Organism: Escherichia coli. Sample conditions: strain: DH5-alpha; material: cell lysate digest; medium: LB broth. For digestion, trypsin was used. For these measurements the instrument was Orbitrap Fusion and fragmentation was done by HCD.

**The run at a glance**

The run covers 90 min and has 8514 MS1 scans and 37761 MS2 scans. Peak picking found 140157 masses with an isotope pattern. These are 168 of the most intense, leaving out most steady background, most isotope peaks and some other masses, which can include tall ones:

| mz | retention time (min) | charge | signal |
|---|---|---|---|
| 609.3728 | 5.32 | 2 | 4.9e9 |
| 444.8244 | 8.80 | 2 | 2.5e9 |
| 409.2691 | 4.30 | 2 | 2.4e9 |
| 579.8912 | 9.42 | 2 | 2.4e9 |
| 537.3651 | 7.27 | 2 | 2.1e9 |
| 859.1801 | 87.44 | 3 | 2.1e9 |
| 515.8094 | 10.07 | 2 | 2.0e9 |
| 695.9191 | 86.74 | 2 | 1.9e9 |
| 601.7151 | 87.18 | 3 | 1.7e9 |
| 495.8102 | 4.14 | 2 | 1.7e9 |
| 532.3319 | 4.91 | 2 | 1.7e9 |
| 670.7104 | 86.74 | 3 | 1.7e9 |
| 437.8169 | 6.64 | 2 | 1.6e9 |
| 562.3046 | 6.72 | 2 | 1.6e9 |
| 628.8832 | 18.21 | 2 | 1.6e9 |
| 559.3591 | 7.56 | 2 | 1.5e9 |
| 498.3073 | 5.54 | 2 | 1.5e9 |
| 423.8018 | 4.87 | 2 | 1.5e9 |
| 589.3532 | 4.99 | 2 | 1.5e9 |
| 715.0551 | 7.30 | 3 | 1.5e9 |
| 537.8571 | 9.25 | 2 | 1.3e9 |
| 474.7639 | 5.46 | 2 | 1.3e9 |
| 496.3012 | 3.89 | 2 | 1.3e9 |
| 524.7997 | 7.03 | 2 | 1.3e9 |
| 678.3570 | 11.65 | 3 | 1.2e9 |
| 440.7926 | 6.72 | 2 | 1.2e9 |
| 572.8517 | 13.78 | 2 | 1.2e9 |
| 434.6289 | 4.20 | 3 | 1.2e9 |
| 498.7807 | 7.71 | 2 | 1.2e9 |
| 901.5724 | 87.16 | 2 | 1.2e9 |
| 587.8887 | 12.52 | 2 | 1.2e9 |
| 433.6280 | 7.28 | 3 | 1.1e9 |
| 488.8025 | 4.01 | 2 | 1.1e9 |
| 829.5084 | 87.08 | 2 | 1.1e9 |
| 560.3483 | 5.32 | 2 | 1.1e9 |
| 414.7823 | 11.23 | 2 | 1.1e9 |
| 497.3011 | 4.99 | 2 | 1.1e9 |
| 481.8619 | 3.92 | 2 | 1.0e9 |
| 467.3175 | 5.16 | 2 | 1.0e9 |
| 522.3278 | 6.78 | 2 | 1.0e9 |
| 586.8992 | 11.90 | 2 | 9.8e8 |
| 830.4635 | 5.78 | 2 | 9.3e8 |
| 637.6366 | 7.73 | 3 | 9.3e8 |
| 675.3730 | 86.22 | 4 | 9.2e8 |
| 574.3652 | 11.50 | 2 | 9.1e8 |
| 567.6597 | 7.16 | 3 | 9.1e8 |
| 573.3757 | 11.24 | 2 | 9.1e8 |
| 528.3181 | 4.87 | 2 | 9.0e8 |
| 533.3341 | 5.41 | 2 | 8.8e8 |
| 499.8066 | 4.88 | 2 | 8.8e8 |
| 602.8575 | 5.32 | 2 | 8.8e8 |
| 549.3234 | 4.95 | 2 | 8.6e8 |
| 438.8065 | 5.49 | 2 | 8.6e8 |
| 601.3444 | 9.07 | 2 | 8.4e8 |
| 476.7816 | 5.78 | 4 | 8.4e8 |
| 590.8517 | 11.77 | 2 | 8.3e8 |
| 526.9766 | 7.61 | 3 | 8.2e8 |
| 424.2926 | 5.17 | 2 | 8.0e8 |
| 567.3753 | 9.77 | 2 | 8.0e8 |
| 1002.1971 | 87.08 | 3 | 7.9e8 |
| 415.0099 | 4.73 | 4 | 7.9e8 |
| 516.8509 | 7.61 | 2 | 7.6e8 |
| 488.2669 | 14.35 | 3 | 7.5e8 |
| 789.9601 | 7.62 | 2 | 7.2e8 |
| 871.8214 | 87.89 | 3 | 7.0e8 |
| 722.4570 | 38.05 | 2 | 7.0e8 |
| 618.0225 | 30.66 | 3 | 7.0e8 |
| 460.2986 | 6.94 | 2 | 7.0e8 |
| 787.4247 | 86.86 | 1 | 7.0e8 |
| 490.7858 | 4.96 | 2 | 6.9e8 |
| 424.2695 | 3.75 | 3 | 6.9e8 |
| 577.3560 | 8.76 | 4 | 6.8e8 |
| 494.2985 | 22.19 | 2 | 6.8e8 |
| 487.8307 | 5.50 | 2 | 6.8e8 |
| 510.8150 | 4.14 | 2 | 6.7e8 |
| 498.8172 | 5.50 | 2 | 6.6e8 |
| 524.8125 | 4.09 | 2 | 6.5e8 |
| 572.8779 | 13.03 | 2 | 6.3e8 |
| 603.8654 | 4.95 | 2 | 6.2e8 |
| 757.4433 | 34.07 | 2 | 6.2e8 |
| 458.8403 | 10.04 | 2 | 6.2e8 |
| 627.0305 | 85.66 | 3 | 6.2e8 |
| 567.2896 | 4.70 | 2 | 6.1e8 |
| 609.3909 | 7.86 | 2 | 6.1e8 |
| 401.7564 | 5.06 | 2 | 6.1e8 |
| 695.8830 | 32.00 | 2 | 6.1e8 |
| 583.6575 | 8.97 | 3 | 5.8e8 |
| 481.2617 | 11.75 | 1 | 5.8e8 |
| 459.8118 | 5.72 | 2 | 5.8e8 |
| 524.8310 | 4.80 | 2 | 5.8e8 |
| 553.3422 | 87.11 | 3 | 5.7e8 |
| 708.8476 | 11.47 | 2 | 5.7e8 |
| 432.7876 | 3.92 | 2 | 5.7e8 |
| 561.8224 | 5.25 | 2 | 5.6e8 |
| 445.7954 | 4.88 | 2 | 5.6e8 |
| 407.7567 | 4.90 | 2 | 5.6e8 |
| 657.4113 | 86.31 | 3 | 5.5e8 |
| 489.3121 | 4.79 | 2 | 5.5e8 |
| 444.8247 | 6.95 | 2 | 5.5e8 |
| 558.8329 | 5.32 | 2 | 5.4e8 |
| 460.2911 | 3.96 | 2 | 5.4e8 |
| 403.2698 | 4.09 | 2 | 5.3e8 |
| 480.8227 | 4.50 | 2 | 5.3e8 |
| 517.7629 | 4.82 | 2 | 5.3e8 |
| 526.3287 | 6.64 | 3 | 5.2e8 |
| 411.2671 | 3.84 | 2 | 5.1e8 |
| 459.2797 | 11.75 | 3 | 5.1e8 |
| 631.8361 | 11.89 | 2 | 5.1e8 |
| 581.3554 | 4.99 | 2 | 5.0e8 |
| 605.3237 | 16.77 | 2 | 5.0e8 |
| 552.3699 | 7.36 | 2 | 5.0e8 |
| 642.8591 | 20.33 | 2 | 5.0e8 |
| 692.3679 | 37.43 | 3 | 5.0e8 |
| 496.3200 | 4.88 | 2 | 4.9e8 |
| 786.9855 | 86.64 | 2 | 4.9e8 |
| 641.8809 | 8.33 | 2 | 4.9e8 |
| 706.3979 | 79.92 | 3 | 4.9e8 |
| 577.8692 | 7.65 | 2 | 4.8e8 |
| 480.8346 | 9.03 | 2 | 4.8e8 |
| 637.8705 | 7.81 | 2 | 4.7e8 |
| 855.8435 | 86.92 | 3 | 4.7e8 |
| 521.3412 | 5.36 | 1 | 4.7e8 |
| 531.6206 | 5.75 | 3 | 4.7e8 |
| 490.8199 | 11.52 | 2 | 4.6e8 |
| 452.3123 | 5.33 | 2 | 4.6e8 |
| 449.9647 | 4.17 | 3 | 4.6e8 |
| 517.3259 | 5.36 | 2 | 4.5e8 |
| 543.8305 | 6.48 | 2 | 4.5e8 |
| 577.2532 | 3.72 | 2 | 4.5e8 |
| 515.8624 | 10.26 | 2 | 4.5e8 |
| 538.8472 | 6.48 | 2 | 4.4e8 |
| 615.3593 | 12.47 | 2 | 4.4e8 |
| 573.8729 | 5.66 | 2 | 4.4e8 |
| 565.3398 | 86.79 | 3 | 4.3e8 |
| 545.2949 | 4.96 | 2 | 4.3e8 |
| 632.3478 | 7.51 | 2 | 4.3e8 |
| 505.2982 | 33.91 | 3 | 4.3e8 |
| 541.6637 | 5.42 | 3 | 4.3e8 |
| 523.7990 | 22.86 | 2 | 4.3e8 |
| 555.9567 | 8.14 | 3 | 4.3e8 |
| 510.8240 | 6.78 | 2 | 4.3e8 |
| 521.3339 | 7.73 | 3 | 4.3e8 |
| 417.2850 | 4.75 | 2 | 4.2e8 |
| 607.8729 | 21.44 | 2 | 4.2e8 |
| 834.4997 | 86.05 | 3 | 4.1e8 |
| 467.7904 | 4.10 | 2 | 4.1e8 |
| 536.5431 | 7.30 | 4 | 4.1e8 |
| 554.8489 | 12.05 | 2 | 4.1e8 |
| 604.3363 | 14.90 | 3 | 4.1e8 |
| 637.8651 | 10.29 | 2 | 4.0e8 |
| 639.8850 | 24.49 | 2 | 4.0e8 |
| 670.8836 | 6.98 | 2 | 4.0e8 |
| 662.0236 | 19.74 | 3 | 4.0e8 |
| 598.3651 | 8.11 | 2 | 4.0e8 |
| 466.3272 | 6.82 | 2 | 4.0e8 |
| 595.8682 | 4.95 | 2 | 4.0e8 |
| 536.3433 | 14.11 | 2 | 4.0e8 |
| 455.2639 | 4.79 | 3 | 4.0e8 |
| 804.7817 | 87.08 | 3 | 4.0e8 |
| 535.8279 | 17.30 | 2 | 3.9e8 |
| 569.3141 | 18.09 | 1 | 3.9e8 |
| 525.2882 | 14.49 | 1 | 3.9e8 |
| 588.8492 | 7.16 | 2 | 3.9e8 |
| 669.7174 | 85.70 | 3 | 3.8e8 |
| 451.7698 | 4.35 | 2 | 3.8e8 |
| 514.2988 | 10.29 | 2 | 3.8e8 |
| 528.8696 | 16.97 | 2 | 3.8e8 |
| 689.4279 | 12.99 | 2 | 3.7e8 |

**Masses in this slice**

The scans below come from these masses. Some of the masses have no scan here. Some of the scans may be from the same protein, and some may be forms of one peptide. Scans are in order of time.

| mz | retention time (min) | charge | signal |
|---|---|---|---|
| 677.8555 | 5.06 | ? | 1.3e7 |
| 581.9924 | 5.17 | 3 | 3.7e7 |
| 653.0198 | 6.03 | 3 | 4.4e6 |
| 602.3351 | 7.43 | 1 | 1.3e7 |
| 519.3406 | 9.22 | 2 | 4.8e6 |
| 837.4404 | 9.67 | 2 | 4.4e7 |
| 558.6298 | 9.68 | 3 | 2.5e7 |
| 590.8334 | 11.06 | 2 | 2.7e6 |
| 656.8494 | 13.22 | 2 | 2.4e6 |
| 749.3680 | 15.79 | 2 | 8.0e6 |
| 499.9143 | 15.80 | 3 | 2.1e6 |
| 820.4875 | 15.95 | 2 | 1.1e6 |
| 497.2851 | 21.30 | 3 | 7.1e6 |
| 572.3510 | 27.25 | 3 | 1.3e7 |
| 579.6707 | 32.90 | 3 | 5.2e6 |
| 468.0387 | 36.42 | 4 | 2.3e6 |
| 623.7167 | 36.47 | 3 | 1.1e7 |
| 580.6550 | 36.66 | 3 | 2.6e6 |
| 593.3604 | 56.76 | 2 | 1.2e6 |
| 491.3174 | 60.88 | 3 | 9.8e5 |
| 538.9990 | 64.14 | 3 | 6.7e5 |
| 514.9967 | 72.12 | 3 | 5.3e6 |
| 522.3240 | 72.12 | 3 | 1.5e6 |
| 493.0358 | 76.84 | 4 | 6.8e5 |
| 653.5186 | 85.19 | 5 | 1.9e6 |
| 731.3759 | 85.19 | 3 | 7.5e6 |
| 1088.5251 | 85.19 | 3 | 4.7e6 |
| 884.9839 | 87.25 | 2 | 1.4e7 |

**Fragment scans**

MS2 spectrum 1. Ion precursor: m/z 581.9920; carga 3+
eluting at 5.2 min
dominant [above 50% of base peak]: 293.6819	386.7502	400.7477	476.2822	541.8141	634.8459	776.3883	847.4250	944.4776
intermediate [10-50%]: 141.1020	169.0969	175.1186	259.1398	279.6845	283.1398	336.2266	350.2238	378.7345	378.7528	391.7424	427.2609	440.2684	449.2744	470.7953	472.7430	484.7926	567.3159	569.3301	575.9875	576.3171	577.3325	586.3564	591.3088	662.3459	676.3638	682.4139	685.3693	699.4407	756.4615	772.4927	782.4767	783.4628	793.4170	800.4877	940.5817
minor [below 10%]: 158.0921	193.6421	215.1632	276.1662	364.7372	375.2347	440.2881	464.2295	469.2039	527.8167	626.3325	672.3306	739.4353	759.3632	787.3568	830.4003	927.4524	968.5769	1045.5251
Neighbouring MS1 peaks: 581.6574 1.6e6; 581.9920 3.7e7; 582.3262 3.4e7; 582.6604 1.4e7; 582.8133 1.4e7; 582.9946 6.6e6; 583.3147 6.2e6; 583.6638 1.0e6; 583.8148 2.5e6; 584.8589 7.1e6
Putative IDs:
1. (+229.16)-RAEITPANADTVTR - 99%
Peak assignments: y1 175.12 | y2 276.17 | y3 375.23 | y4 476.28 | y5 591.31 | y6 662.35 | y7 776.39 | y8 847.43 | y9 944.48 | y9++ 472.74 | y10 1045.53 | b1++ 193.64 | b3 586.36 | b3++ 293.68 | b4 699.44 | b4++ 350.22 | b5 800.49 | b5++ 400.75 | b6++ 449.27 | b7 968.58 | b7++ 484.79 | b8++ 541.81 | b9++ 577.33 | b10++ 634.85 | b11++ 685.37 | y1-NH3 158.09 | y2-NH3 259.14 | y7-NH3 759.36 | y8-NH3 830.40 | y9-NH3 927.45 | y9-NH3++ 464.23 | b2-NH3 440.29 | b3-NH3 569.33 | b4-NH3 682.41 | b5-H2O 782.48 | b5-NH3 783.46 | b5-H2O++ 391.74 | b6-H2O++ 440.27 | b10-NH3++ 626.33 | b11-H2O++ 676.36 | a5 772.49 | a7 940.58 | precursor-H2O+++ 575.99 | precursor-NH3+++ 576.32 | internal PA-CO 141.10 | internal PA 169.10 | internal PAN 283.14 | internal PANAD 469.20

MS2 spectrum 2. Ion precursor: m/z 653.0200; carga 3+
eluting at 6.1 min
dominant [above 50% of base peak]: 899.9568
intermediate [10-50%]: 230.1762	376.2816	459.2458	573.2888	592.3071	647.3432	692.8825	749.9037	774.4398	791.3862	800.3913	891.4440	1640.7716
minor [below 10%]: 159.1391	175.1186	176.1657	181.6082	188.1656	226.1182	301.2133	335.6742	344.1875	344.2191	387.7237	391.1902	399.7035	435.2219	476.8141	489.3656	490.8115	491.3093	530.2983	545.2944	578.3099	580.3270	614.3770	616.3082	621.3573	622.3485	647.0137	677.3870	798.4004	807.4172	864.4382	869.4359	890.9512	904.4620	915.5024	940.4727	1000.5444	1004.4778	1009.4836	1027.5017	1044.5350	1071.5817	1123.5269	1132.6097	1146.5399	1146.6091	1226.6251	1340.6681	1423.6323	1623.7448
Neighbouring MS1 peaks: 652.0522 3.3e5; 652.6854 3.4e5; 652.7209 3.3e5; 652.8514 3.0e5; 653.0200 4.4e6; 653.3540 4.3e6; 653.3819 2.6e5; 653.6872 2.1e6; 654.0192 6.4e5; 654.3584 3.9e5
Putative IDs:
1. (+229.16)-NDNPQAASRPWDK(+229.16) - 99%
Peak assignments: y1 376.28 | y2 491.31 | y3 677.39 | y4 774.44 | y4++ 387.72 | y8++ 580.33 | y10++ 692.88 | y11++ 749.90 | y12++ 807.42 | b1 344.22 | b2 459.25 | b3 573.29 | b5 798.40 | b6 869.44 | b7 940.47 | b8 1027.50 | b9++ 592.31 | b12++ 791.39 | y6-NH3 1000.54 | y7-NH3 1071.58 | b8-H2O 1009.48 | a3 545.29 | precursor-H2O+++ 647.01 | precursor-NH3+++ 647.34 | internal PQ 226.12

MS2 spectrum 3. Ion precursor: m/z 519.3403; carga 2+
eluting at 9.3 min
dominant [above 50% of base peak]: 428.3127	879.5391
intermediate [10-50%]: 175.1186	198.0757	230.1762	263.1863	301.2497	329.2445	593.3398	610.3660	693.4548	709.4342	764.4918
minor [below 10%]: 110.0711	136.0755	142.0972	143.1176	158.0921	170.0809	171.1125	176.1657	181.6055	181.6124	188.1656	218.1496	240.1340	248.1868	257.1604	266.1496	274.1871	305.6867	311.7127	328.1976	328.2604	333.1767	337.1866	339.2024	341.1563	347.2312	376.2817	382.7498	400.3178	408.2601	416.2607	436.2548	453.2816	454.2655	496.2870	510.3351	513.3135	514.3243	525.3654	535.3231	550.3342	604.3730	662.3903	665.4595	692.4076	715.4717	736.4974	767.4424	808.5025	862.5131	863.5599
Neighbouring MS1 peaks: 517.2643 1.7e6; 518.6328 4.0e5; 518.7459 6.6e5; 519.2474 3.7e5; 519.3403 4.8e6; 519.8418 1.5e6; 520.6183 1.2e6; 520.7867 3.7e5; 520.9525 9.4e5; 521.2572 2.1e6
Putative IDs:
1. (+229.16)-VVPPAAVR - 99%
Peak assignments: y1 175.12 | y2 274.19 | y4 416.26 | y5 513.31 | y5++ 257.16 | y6 610.37 | y6++ 305.69 | y7 709.43 | b5 693.45 | b6 764.49 | b7 863.56 | y1-NH3 158.09 | y3-NH3 328.20 | y5-NH3 496.29 | y6-NH3 593.34 | y7-NH3 692.41 | precursor-H2O++ 510.34 | internal AV-CO 143.12 | internal AV 171.11 | internal PAA 240.13 | internal PPA 266.15 | internal PPAA 337.19 | internal PAAV 339.20 | internal PPAAV 436.25

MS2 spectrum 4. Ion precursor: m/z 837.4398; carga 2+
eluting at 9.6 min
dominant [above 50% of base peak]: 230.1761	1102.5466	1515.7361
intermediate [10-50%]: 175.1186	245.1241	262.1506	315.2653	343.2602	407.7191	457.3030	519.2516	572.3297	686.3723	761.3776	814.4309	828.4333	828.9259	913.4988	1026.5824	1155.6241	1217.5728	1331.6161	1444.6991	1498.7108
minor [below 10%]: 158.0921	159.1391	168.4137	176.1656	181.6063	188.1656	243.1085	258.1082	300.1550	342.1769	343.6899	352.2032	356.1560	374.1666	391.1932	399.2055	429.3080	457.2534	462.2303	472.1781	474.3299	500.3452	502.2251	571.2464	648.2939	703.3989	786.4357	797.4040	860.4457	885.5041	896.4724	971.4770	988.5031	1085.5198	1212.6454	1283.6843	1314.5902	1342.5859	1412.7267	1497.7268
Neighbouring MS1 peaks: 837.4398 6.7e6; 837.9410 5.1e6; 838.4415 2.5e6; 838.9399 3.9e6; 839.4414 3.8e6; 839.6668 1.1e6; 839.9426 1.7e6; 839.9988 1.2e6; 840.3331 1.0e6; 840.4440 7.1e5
Putative IDs:
1. (+229.16)-INDNQVIEGAESR - 99%
Peak assignments: y1 175.12 | y2 262.15 | y3 391.19 | y4 462.23 | y5 519.25 | y6 648.29 | y7 761.38 | y8 860.45 | y9 988.50 | y10 1102.55 | y11 1217.57 | y12 1331.62 | b2 457.30 | b3 572.33 | b4 686.37 | b5 814.43 | b6 913.50 | b7 1026.58 | b8 1155.62 | b9 1212.65 | b10 1283.68 | b11 1412.73 | y1-NH3 158.09 | y2-NH3 245.12 | y3-NH3 374.17 | y5-NH3 502.23 | y9-NH3 971.48 | y10-NH3 1085.52 | y12-NH3 1314.59 | b5-NH3 797.40 | b6-NH3 896.47 | a2 429.31 | a5 786.44 | a6 885.50 | precursor-H2O++ 828.43 | precursor-NH3++ 828.93 | internal NQ 243.11 | internal EGA 258.11 | internal IEG 300.16 | internal NQV 342.18 | internal NDNQ 472.18

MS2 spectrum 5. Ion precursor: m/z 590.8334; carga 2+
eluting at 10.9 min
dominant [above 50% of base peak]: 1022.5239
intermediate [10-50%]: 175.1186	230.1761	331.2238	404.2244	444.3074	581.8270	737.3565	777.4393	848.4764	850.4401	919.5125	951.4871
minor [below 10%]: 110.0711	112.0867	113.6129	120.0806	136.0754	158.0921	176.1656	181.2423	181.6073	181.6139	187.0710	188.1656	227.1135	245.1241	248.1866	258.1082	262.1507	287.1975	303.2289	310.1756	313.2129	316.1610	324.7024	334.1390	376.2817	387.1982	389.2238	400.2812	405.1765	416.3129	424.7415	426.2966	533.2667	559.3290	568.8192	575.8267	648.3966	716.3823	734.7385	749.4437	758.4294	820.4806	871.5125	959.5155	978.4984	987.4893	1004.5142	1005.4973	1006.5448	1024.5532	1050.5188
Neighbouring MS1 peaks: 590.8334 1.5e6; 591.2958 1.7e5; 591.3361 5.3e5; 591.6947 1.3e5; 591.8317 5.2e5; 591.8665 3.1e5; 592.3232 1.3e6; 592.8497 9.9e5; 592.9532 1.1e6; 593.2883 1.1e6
Putative IDs:
1. (+229.16)-TIFGEAASR - 99%
Peak assignments: y1 175.12 | y2 262.15 | y4 404.22 | y5 533.27 | y7 737.36 | y8 850.44 | b1 331.22 | b2 444.31 | b4 648.40 | b5 777.44 | b6 848.48 | b7 919.51 | b8 1006.54 | y1-NH3 158.09 | y2-NH3 245.12 | y3-NH3 316.16 | y4-NH3 387.20 | b2-H2O 426.30 | a1 303.23 | a2 416.31 | a5 749.44 | a6 820.48 | precursor-H2O++ 581.83 | internal GE 187.07 | internal GEA 258.11 | internal FGE 334.14 | internal FGEA 405.18 | immonium R-NH3 112.09 | immonium F 120.08

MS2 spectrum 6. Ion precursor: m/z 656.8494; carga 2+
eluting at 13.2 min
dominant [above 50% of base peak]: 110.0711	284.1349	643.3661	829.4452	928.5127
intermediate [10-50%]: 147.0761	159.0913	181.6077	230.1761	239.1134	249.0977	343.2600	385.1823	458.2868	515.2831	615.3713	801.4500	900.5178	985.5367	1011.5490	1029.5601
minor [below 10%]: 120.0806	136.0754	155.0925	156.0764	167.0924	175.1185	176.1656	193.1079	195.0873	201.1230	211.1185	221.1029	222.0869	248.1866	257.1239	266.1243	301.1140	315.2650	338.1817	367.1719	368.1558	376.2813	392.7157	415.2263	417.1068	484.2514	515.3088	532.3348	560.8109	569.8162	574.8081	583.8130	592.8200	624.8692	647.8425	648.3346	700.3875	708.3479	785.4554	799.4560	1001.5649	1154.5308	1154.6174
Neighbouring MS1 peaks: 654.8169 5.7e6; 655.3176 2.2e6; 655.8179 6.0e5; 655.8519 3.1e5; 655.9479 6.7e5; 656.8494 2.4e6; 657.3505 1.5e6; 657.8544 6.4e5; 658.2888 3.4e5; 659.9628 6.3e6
Putative IDs:
1. (+229.16)-IDGQWVTHQ - 99%
Peak assignments: y1 147.08 | y2 284.13 | y3 385.18 | y4 484.25 | b1 343.26 | b2 458.29 | b3 515.31 | b4 643.37 | b5 829.45 | b6 928.51 | b7 1029.56 | b8++ 583.81 | y2-H2O 266.12 | y3-H2O 367.17 | y3-NH3 368.16 | b7-H2O 1011.55 | b8-H2O++ 574.81 | a1 315.27 | a4 615.37 | a5 801.45 | a6 900.52 | a7 1001.56 | precursor-H2O++ 647.84 | precursor-NH3++ 648.33 | internal VT 201.12 | internal TH-CO 211.12 | internal TH-H2O 221.10 | internal TH 239.11 | internal DGQ 301.11 | internal VTH 338.18 | immonium H 110.07 | immonium W 159.09

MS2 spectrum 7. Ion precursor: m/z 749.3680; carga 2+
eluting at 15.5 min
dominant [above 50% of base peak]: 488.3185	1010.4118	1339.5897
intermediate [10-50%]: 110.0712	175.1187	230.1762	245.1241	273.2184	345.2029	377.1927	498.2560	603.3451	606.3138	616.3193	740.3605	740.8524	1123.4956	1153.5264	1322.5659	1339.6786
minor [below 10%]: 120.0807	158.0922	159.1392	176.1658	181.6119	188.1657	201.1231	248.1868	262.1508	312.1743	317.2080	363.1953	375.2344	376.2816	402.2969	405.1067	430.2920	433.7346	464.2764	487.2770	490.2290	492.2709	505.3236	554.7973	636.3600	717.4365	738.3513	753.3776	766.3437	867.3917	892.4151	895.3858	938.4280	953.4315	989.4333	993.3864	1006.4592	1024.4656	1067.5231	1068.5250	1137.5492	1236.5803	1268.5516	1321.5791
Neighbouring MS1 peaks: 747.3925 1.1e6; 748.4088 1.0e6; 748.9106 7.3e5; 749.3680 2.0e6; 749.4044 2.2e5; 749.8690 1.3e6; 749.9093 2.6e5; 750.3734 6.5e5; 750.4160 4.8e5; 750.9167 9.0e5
Putative IDs:
1. (+229.16)-DFNC(+57.02)EDIISR - 99%
Peak assignments: y1 175.12 | y2 262.15 | y3 375.23 | y4 488.32 | y5 603.35 | y7 892.42 | y8 1006.46 | y9 1153.53 | b1 345.20 | b2 492.27 | b3 606.31 | b4 766.34 | b5 895.39 | b6 1010.41 | b7 1123.50 | b8 1236.58 | y1-NH3 158.09 | y2-NH3 245.12 | y8-NH3 989.43 | b6-NH3 993.39 | a1 317.21 | a2 464.28 | a5 867.39 | precursor-H2O++ 740.36 | precursor-NH3++ 740.85 | internal IS 201.12 | internal C(+57.02)ED 405.11 | immonium F 120.08
Further peaks fit a co-eluting peptide: (+229.16)-QEEHIELIASENYTSPR/3 at m/z 749.05, with b4 753.38 | y8 953.43 | y9 1024.47 | y10 1137.55

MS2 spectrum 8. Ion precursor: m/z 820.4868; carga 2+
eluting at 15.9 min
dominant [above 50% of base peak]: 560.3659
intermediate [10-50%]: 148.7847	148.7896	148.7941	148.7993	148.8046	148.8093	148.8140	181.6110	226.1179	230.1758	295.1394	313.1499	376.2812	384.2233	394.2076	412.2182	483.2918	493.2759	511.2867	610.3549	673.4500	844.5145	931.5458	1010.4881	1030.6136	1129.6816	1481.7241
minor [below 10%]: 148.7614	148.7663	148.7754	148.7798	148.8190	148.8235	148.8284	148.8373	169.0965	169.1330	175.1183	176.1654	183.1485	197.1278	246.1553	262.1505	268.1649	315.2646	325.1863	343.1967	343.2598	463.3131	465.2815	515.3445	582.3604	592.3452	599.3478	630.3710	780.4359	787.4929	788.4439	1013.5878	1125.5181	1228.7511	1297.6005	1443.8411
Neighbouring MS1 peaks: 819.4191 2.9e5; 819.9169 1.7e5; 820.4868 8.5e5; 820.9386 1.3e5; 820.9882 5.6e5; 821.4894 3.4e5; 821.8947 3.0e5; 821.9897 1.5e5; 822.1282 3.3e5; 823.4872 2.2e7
Putative IDs:
1. VPAGSVVVSGNLPSK(+229.16) - 99%
Peak assignments: y1 376.28 | y2 463.31 | y3 560.37 | y4 673.45 | y5 787.49 | y6 844.51 | y7 931.55 | y8 1030.61 | y9 1129.68 | y10 1228.75 | y13 1443.84 | b2 197.13 | b3 268.16 | b4 325.19 | b5 412.22 | b6 511.29 | b7 610.35 | y8-NH3 1013.59 | b5-H2O 394.21 | b6-H2O 493.28 | b7-H2O 592.35 | a2 169.13 | a5 384.22 | a6 483.29 | a7 582.36 | internal PA 169.10 | internal PAG 226.12 | internal PAGS 313.15 | internal GSVV 343.20

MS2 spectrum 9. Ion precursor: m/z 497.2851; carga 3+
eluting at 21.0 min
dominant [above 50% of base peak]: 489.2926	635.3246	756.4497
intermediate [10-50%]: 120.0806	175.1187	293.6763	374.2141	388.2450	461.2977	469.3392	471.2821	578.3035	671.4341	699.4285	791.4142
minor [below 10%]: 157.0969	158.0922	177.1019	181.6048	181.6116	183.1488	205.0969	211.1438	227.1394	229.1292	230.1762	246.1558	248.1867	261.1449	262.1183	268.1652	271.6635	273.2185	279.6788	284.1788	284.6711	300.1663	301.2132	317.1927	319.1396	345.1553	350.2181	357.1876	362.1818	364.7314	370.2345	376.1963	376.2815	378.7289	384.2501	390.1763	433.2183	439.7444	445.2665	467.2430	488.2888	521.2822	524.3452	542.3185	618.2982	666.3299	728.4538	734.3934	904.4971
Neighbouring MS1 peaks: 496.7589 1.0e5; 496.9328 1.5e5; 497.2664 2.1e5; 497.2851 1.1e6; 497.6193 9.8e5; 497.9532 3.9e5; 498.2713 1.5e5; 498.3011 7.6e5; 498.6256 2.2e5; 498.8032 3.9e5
Putative IDs:
1. (+229.16)-ASTPLGVGGFGAAR - 99%
Peak assignments: y1 175.12 | y2 246.16 | y3 317.19 | y4 374.21 | y5 521.28 | y5++ 261.14 | y6 578.30 | y7 635.32 | y8 734.39 | y9 791.41 | y10 904.50 | b5 699.43 | b6 756.45 | y1-NH3 158.09 | y2-NH3 229.13 | y3-NH3 300.17 | y4-NH3 357.19 | y7-NH3 618.30 | a6 728.45 | internal GV 157.10 | internal GF-CO 177.10 | internal PL-CO 183.15 | internal GF 205.10 | internal PL 211.14 | internal GGF 262.12 | internal PLG 268.17 | internal GGFG 319.14 | immonium F 120.08

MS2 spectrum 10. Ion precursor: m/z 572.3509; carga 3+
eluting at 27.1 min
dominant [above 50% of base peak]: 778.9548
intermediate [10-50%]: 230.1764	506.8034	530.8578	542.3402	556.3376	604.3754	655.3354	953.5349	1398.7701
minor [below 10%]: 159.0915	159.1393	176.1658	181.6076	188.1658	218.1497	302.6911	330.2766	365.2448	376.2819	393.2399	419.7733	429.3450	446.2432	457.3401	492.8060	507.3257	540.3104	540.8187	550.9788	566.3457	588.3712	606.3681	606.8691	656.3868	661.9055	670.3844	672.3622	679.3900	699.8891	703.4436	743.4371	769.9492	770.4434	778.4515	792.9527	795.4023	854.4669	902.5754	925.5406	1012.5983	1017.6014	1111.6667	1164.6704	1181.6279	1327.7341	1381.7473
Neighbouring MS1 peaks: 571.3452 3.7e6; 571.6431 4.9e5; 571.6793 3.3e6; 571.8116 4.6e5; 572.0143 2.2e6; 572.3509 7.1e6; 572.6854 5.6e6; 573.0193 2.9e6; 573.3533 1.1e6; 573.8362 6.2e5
Putative IDs:
1. (+229.16)-YFDK(+229.16)VPMK(+229.16) - 99%
Peak assignments: y1 376.28 | y2 507.33 | y3 604.38 | y3++ 302.69 | y4 703.44 | y5++ 530.86 | y6++ 588.37 | y7++ 661.91 | b1 393.24 | b2 540.31 | b3 655.34 | b4 1012.60 | b4++ 506.80 | b5 1111.67 | b5++ 556.34 | b7++ 670.38 | a1 365.24 | precursor-H2O+++ 566.35

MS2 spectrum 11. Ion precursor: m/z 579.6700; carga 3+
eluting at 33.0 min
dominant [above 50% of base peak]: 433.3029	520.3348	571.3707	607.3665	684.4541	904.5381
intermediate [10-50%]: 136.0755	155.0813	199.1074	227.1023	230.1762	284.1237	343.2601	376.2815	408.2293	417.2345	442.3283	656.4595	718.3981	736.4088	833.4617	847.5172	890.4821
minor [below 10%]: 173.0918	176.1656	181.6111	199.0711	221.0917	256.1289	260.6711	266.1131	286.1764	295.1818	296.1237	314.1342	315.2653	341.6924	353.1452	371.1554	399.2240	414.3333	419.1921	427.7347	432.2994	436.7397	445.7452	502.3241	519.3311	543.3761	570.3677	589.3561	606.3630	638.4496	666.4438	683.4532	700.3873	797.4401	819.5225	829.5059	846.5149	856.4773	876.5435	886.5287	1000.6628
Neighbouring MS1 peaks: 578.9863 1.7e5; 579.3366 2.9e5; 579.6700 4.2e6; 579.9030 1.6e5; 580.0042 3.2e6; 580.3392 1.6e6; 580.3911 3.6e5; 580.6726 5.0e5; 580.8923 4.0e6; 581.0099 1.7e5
Putative IDs:
1. (+229.16)-IVEIYGPESSGK(+229.16) - 99%
Peak assignments: y1 376.28 | y2 433.30 | y3 520.33 | y3++ 260.67 | y4 607.37 | y5 736.41 | y6 833.46 | y6++ 417.23 | y7 890.48 | y7++ 445.75 | b1 343.26 | b2 442.33 | b3 571.37 | b4 684.45 | b5 847.52 | b6 904.54 | y3-H2O 502.32 | y4-H2O 589.36 | y4-H2O++ 295.18 | y5-H2O 718.40 | y6-H2O++ 408.23 | y7-H2O++ 436.74 | b4-H2O 666.44 | b5-H2O 829.51 | b6-H2O 886.53 | a1 315.27 | a2 414.33 | a3 543.38 | a4 656.46 | a5 819.52 | a6 876.54 | internal GP 155.08 | internal PE-CO 199.11 | internal YG 221.09 | internal PE 227.10 | internal GPE-H2O 266.11 | internal GPE 284.12 | immonium Y 136.08

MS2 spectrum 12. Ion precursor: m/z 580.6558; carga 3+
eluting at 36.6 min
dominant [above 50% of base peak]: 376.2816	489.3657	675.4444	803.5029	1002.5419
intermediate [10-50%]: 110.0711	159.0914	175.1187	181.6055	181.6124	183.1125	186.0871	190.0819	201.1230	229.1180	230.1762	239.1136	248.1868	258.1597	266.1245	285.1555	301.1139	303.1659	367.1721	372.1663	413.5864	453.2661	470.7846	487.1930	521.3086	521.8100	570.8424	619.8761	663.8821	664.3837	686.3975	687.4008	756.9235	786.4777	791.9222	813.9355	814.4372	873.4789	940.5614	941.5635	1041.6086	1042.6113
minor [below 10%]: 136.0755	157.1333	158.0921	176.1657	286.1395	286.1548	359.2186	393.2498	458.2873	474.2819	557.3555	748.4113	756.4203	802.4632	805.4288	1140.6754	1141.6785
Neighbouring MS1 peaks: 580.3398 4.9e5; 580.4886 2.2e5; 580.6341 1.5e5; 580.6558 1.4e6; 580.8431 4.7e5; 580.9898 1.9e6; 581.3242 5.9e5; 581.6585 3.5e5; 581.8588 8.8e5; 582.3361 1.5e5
Putative IDs:
1. IDGQWVTHQWLK(+229.16) - 99%
Peak assignments: y1 376.28 | y2 489.37 | y3 675.44 | y4 803.50 | y5 940.56 | y5++ 470.78 | y6 1041.61 | y6++ 521.31 | y7 1140.68 | y7++ 570.84 | y8++ 663.88 | y10++ 756.42 | y11++ 813.94 | b2 229.12 | b3 286.14 | y4-NH3 786.48 | y11-NH3++ 805.43 | a2 201.12 | internal GQ-CO 158.09 | internal GQ 186.09 | internal TH 239.11 | internal WV-CO 258.16 | internal HQ 266.12 | internal WV 286.15 | internal DGQ 301.11 | internal THQ 367.17 | internal GQW 372.17 | internal DGQW 487.19 | immonium H 110.07 | immonium W 159.09 | y6++ isotope 521.81 | y5 isotope 941.56 | y6 isotope 1042.61 | y7 isotope 1141.68

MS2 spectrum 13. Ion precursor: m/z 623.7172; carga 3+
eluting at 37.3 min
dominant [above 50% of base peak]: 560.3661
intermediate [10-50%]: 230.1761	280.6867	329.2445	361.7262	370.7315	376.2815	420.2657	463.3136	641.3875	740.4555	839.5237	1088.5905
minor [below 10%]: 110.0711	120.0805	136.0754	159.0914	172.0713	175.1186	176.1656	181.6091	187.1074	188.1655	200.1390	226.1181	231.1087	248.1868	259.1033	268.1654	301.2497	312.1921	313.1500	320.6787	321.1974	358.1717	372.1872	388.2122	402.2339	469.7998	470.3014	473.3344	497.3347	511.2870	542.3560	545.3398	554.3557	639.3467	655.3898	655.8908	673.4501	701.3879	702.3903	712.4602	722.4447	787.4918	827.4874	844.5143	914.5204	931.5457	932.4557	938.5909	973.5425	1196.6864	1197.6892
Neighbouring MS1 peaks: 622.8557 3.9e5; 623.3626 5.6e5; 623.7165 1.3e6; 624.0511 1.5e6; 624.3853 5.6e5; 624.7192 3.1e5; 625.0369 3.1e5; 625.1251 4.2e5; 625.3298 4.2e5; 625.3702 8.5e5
Relative to scan 8, this peptide measures about 229.17 Da heavier. The peaks in common include scan 8's y1, y2, y3, y4, y5, y6 and y7. Shifted by that mass: scan 8's b3 to 497.33, b4 to 554.36, b5 to 641.39, b6 to 740.46, b7 to 839.52.
Putative IDs:
1. (+229.16)-VPAGSVVVSGNLPSK(+229.16) - 99%
Peak assignments: y1 376.28 | y2 463.31 | y3 560.37 | y3++ 280.69 | y4 673.45 | y5 787.49 | y6 844.51 | y7 931.55 | b1 329.24 | b3 497.33 | b4 554.36 | b5 641.39 | b6 740.46 | b7 839.52 | b8 938.59 | b11 1196.69 | y3-H2O 542.36 | y6-NH3 827.49 | y7-NH3 914.52 | b6-H2O 722.44 | a1 301.25 | a6 712.46 | internal GN 172.07 | internal SV 187.11 | internal SGN 259.10 | b11 isotope 1197.69

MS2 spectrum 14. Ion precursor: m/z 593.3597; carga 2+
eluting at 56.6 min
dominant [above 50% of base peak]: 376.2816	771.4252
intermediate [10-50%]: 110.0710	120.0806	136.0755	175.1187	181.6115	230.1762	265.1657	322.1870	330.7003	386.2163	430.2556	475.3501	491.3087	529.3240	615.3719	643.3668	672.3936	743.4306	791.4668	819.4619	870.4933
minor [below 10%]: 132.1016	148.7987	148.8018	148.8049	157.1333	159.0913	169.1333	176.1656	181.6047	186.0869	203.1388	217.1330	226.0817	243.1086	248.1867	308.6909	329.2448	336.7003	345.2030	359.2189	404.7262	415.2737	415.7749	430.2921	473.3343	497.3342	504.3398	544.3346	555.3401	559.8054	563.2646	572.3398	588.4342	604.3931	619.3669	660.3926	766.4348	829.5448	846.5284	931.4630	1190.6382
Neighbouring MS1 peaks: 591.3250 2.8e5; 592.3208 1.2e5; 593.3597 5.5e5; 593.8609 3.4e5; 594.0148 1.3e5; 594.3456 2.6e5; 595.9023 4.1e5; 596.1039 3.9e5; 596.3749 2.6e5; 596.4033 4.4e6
Putative IDs:
1. (+229.16)-EAVNQVIAL - 99%
Peak assignments: y1 132.10 | y2 203.14 | b1 359.22 | b2 430.26 | b3 529.32 | b4 643.37 | b5 771.43 | b6 870.49 | a4 615.37 | a5 743.43

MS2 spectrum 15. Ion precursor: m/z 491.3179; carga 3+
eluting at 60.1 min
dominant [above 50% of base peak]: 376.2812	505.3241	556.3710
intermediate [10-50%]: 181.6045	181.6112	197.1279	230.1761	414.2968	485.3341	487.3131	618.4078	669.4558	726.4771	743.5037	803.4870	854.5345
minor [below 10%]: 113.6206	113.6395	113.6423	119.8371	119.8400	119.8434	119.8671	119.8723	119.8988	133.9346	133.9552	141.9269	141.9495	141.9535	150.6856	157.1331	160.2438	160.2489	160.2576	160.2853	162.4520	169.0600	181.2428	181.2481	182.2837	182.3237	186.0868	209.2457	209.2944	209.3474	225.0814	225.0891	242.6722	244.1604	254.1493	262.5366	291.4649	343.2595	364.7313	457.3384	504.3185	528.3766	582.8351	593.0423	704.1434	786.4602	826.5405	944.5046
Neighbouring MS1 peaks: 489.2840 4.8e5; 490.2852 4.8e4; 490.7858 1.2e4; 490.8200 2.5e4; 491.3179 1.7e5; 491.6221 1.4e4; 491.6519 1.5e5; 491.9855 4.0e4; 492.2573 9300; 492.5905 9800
Putative IDs:
1. (+229.16)-LAAALGQIEK(+229.16) - 99%
Peak assignments: y1 376.28 | y2 505.32 | y3 618.41 | y5 803.49 | b1 343.26 | b2 414.30 | b3 485.33 | b4 556.37 | b5 669.46 | b6 726.48 | b7 854.53 | y2-H2O 487.31 | y2-H2O++ 244.16 | y4-H2O++ 364.73 | y5-NH3 786.46 | a3 457.34 | a4 528.38 | a7 826.54

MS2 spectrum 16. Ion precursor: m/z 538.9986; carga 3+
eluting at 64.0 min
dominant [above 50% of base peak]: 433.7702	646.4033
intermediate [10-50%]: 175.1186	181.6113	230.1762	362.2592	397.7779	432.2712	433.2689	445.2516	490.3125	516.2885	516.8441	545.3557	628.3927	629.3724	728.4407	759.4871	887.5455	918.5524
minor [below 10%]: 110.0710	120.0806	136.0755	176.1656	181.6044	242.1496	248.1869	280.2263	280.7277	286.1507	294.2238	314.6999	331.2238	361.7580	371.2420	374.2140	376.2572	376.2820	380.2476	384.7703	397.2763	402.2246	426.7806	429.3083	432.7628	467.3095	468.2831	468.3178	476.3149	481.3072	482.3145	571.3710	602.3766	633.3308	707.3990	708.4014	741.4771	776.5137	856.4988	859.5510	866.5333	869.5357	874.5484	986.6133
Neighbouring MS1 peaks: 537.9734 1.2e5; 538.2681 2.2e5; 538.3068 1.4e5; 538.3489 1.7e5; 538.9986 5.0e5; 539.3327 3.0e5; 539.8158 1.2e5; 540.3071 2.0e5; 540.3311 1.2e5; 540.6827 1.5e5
Putative IDs:
1. (+229.16)-TTLTLQVIAAAQR - 99%
Peak assignments: y1 175.12 | y3 374.21 | y4 445.25 | y5 516.29 | y6 629.37 | y7 728.44 | y8 856.50 | b1 331.22 | b2 432.27 | b3 545.36 | b4 646.40 | b5 759.49 | b6 887.55 | b7 986.61 | y2-NH3 286.15 | b4-H2O 628.39 | b5-H2O 741.48 | b6-H2O 869.54 | a6 859.55 | internal LQ 242.15

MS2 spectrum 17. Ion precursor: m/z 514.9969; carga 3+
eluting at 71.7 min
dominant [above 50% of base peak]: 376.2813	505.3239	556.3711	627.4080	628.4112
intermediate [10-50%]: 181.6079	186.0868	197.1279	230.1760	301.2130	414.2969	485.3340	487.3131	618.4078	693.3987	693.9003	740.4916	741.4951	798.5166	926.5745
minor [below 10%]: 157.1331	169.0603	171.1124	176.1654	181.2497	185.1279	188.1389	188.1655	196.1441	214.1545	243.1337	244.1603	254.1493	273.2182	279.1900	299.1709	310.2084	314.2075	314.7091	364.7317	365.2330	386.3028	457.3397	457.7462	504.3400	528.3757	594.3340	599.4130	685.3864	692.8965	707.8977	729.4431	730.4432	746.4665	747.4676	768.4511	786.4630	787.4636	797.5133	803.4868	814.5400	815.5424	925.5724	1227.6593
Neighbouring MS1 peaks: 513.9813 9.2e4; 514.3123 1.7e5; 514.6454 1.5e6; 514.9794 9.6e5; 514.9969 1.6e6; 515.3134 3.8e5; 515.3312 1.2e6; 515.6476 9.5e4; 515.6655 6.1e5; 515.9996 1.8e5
Against scan 15, the neutral mass is about 71.04 Da heavier. Recurring here: scan 15's y1, y2, y3 and y5. Shifted by that mass: that scan's b1 to 414.30 (b2 here), b2 to 485.33 (b3 here), b3 to 556.37 (b4 here), b4 to 627.41 (b5 here), b5 to 740.49 (b6 here).
Putative IDs:
1. (+229.16)-ALAAALGQIEK(+229.16) - 99%
Peak assignments: y1 376.28 | y2 505.32 | y3 618.41 | y4 746.47 | y5 803.49 | b1 301.21 | b2 414.30 | b3 485.33 | b4 556.37 | b5 627.41 | b6 740.49 | b7 797.51 | b8 925.57 | y2-H2O 487.31 | y2-H2O++ 244.16 | y4-NH3 729.44 | y4-H2O++ 364.73 | y5-NH3 786.46 | a1 273.22 | a2 386.30 | a3 457.34 | a4 528.38 | a5 599.41 | internal LG 171.11 | internal IE 243.13

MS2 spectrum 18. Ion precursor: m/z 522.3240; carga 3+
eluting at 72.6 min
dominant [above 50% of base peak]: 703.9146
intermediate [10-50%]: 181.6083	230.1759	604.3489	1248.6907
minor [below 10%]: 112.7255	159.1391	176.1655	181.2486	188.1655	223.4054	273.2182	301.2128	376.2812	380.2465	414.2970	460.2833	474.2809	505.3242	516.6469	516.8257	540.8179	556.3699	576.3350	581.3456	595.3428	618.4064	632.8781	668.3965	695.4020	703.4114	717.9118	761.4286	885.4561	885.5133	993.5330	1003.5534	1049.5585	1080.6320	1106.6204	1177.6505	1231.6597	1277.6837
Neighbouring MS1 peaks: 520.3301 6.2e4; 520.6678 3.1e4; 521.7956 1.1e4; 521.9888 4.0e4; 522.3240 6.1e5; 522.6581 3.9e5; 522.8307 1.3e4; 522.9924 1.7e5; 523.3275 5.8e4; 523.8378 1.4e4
Putative IDs: unknown

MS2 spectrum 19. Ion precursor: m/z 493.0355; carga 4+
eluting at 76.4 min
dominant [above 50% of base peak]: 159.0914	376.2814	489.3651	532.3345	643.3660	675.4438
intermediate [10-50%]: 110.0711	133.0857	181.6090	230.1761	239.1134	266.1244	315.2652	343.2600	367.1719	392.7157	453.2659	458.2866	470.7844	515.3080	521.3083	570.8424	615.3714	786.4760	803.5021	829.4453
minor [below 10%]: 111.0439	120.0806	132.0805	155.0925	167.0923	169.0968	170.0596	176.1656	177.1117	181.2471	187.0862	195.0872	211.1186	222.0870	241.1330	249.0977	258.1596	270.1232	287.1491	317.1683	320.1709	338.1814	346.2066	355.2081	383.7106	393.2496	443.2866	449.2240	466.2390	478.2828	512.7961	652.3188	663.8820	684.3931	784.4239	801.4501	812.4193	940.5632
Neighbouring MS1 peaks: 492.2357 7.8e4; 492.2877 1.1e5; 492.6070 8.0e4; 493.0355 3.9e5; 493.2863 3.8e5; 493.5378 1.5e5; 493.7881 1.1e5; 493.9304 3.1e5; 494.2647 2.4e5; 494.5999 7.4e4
Compared with scan 12, this peptide measures about 229.17 Da heavier. The peaks in common include scan 12's y2, y3, y4, y5, y5++, y6++, y7++ and y8++. Shifted by that mass: scan 12's b2 to 458.29, b3 to 515.31.
Putative IDs:
1. (+229.16)-IDGQWVTHQWLK(+229.16) - 99%
Peak assignments: y1 376.28 | y2 489.37 | y3 675.44 | y4 803.50 | y5 940.56 | y5++ 470.78 | y6++ 521.31 | y7++ 570.84 | y8++ 663.88 | b1 343.26 | b2 458.29 | b3 515.31 | b4 643.37 | b5 829.45 | y4-NH3 786.48 | y6-NH3++ 512.80 | b5-NH3 812.42 | a1 315.27 | a4 615.37 | a5 801.45 | internal TH-CO 211.12 | internal TH 239.11 | internal HQ 266.12 | internal THQ 367.17 | immonium H 110.07 | immonium W 159.09

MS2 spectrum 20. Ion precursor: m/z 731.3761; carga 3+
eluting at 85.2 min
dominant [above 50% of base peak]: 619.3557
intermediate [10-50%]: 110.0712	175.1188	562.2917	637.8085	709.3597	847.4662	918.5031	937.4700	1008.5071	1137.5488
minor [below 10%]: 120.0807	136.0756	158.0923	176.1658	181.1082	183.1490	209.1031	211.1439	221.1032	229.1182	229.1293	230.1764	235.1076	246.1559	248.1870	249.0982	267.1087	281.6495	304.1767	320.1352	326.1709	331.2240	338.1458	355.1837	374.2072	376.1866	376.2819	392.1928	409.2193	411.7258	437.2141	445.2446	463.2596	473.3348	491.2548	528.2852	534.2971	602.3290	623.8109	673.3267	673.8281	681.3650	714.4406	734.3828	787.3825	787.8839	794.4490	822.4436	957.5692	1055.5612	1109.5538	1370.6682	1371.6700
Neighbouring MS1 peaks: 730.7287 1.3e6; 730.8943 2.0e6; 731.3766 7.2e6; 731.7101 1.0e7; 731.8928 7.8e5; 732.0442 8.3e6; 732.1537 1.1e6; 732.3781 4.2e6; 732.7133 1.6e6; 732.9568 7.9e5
Putative IDs:
1. (+229.16)-TC(+57.02)AFIDAEHALDPIYAR - 99%
Peak assignments: y1 175.12 | y2 246.16 | y3 409.22 | y5 619.36 | y6 734.38 | y7 847.47 | y8 918.50 | y9 1055.56 | y9++ 528.29 | y12 1370.67 | b1 331.22 | b2 491.25 | b3 562.29 | b4 709.36 | b5 822.44 | b6 937.47 | b7 1008.51 | b8 1137.55 | b9++ 637.81 | b10++ 673.33 | b12++ 787.38 | y1-NH3 158.09 | y2-NH3 229.13 | y3-NH3 392.19 | y5-NH3 602.33 | a2 463.26 | a3 534.30 | a4 681.37 | a5 794.45 | a8 1109.55 | internal HA-CO 181.11 | internal PI-CO 183.15 | internal HA 209.10 | internal PI 211.14 | internal ID 229.12 | internal YA 235.11 | internal EH-H2O 249.10 | internal EH 267.11 | internal AEH-H2O 320.14 | internal LDP 326.17 | internal AEH 338.15 | internal PIY 374.21 | internal FID 376.19 | internal HALD 437.21 | internal PIYA 445.24 | immonium H 110.07 | immonium F 120.08 | immonium Y 136.08 | b10++ isotope 673.83 | b12++ isotope 787.88 | y12 isotope 1371.67

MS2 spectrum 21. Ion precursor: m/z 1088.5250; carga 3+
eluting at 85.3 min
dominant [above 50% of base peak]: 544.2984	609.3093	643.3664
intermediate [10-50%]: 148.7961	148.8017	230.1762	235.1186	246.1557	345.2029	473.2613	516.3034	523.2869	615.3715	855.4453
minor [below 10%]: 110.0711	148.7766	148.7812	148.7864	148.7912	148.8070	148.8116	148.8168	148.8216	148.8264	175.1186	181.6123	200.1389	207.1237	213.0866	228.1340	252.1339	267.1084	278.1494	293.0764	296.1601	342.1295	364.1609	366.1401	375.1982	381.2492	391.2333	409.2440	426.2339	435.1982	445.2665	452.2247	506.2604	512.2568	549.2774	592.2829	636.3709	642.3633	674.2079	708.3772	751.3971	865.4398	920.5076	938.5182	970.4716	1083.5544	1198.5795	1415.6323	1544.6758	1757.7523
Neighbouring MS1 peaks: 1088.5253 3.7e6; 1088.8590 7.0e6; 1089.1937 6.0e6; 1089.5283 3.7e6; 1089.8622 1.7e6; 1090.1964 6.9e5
Putative IDs:
1. (+229.16)-DQAVPPTINLDNPDEGC(+57.02)DLDFVPHEAR - 99%
Peak assignments: y1 175.12 | y2 246.16 | y3 375.20 | y4 512.26 | y5 609.31 | y6 708.38 | y7 855.45 | y8 970.47 | y9 1083.55 | y10 1198.58 | y12 1415.63 | y13 1544.68 | b4 643.37 | b7 938.52 | y5-NH3 592.28 | b7-H2O 920.51 | internal IN-CO 200.14 | internal PH-CO 207.12 | internal PD 213.09 | internal IN 228.13 | internal PH 235.12 | internal HE 267.11 | internal PPT-H2O 278.15 | internal PPT 296.16 | internal PDE 342.13 | internal PHE 364.16 | internal PPTI 409.24 | internal PTIN 426.23 | internal PHEA 435.20 | internal PPTIN 523.29 | internal PPTINL 636.37 | internal PDEGC(+57.02)D 674.21 | immonium H 110.07

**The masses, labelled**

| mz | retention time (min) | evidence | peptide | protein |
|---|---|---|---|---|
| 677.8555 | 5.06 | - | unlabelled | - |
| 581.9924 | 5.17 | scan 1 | (+229.16)-RAEITPANADTVTR | dapD |
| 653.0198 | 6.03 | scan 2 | (+229.16)-NDNPQAASRPWDK(+229.16) | fabF |
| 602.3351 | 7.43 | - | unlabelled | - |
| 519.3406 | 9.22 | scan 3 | (+229.16)-VVPPAAVR | dapD |
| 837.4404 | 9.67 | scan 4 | (+229.16)-INDNQVIEGAESR | dapD |
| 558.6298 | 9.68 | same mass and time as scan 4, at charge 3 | (+229.16)-INDNQVIEGAESR | dapD |
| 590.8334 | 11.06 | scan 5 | (+229.16)-TIFGEAASR | fabF |
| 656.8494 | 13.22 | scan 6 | (+229.16)-IDGQWVTHQ | dapD |
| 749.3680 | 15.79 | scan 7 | (+229.16)-DFNC(+57.02)EDIISR | fabF |
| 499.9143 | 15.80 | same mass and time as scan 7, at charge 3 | (+229.16)-DFNC(+57.02)EDIISR | fabF |
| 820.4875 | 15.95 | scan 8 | VPAGSVVVSGNLPSK(+229.16) | dapD |
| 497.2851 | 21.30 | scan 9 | (+229.16)-ASTPLGVGGFGAAR | fabF |
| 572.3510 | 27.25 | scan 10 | (+229.16)-YFDK(+229.16)VPMK(+229.16) | dapD |
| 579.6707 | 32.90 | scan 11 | (+229.16)-IVEIYGPESSGK(+229.16) | recA |
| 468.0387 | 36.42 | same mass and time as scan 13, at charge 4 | (+229.16)-VPAGSVVVSGNLPSK(+229.16) | dapD |
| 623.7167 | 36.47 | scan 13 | (+229.16)-VPAGSVVVSGNLPSK(+229.16) | dapD |
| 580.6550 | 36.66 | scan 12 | IDGQWVTHQWLK(+229.16) | dapD |
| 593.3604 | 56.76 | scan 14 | (+229.16)-EAVNQVIAL | dapD |
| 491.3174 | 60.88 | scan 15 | (+229.16)-LAAALGQIEK(+229.16) | recA |
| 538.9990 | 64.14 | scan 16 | (+229.16)-TTLTLQVIAAAQR | recA |
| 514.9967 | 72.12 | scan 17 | (+229.16)-ALAAALGQIEK(+229.16) | recA |
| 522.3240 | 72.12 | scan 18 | unlabelled | - |
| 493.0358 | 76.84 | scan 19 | (+229.16)-IDGQWVTHQWLK(+229.16) | dapD |
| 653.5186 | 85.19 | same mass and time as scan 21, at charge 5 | (+229.16)-DQAVPPTINLDNPDEGC(+57.02)DLDFVPHEAR | fabF |
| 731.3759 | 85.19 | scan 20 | (+229.16)-TC(+57.02)AFIDAEHALDPIYAR | recA |
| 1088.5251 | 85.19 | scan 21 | (+229.16)-DQAVPPTINLDNPDEGC(+57.02)DLDFVPHEAR | fabF |
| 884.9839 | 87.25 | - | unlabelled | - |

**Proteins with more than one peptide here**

- Scans 1, 3, 4, 6, 8, 10, 12, 13, 14 and 19: 8 peptides of 2,3,4,5-tetrahydropyridine-2,6-dicarboxylate N-succinyltransferase (dapD, P0A9D8). These scans cover residues 15-37, 49-60, 69-89, 105-112 and 227-241 of its 274 residues.
- Scans 2, 5, 7, 9 and 21: 5 peptides of 3-oxoacyl-[acyl-carrier-protein] synthase 2 (fabF, P0AAI7). These scans cover residues 56-65, 194-207, 213-225, 321-329 and 360-386 of its 413 residues.
- Scans 11, 15, 16, 17 and 20: 5 peptides of Protein RecA (recA, P0A7G8). These scans cover residues 10-20, 62-86 and 90-106 of its 353 residues.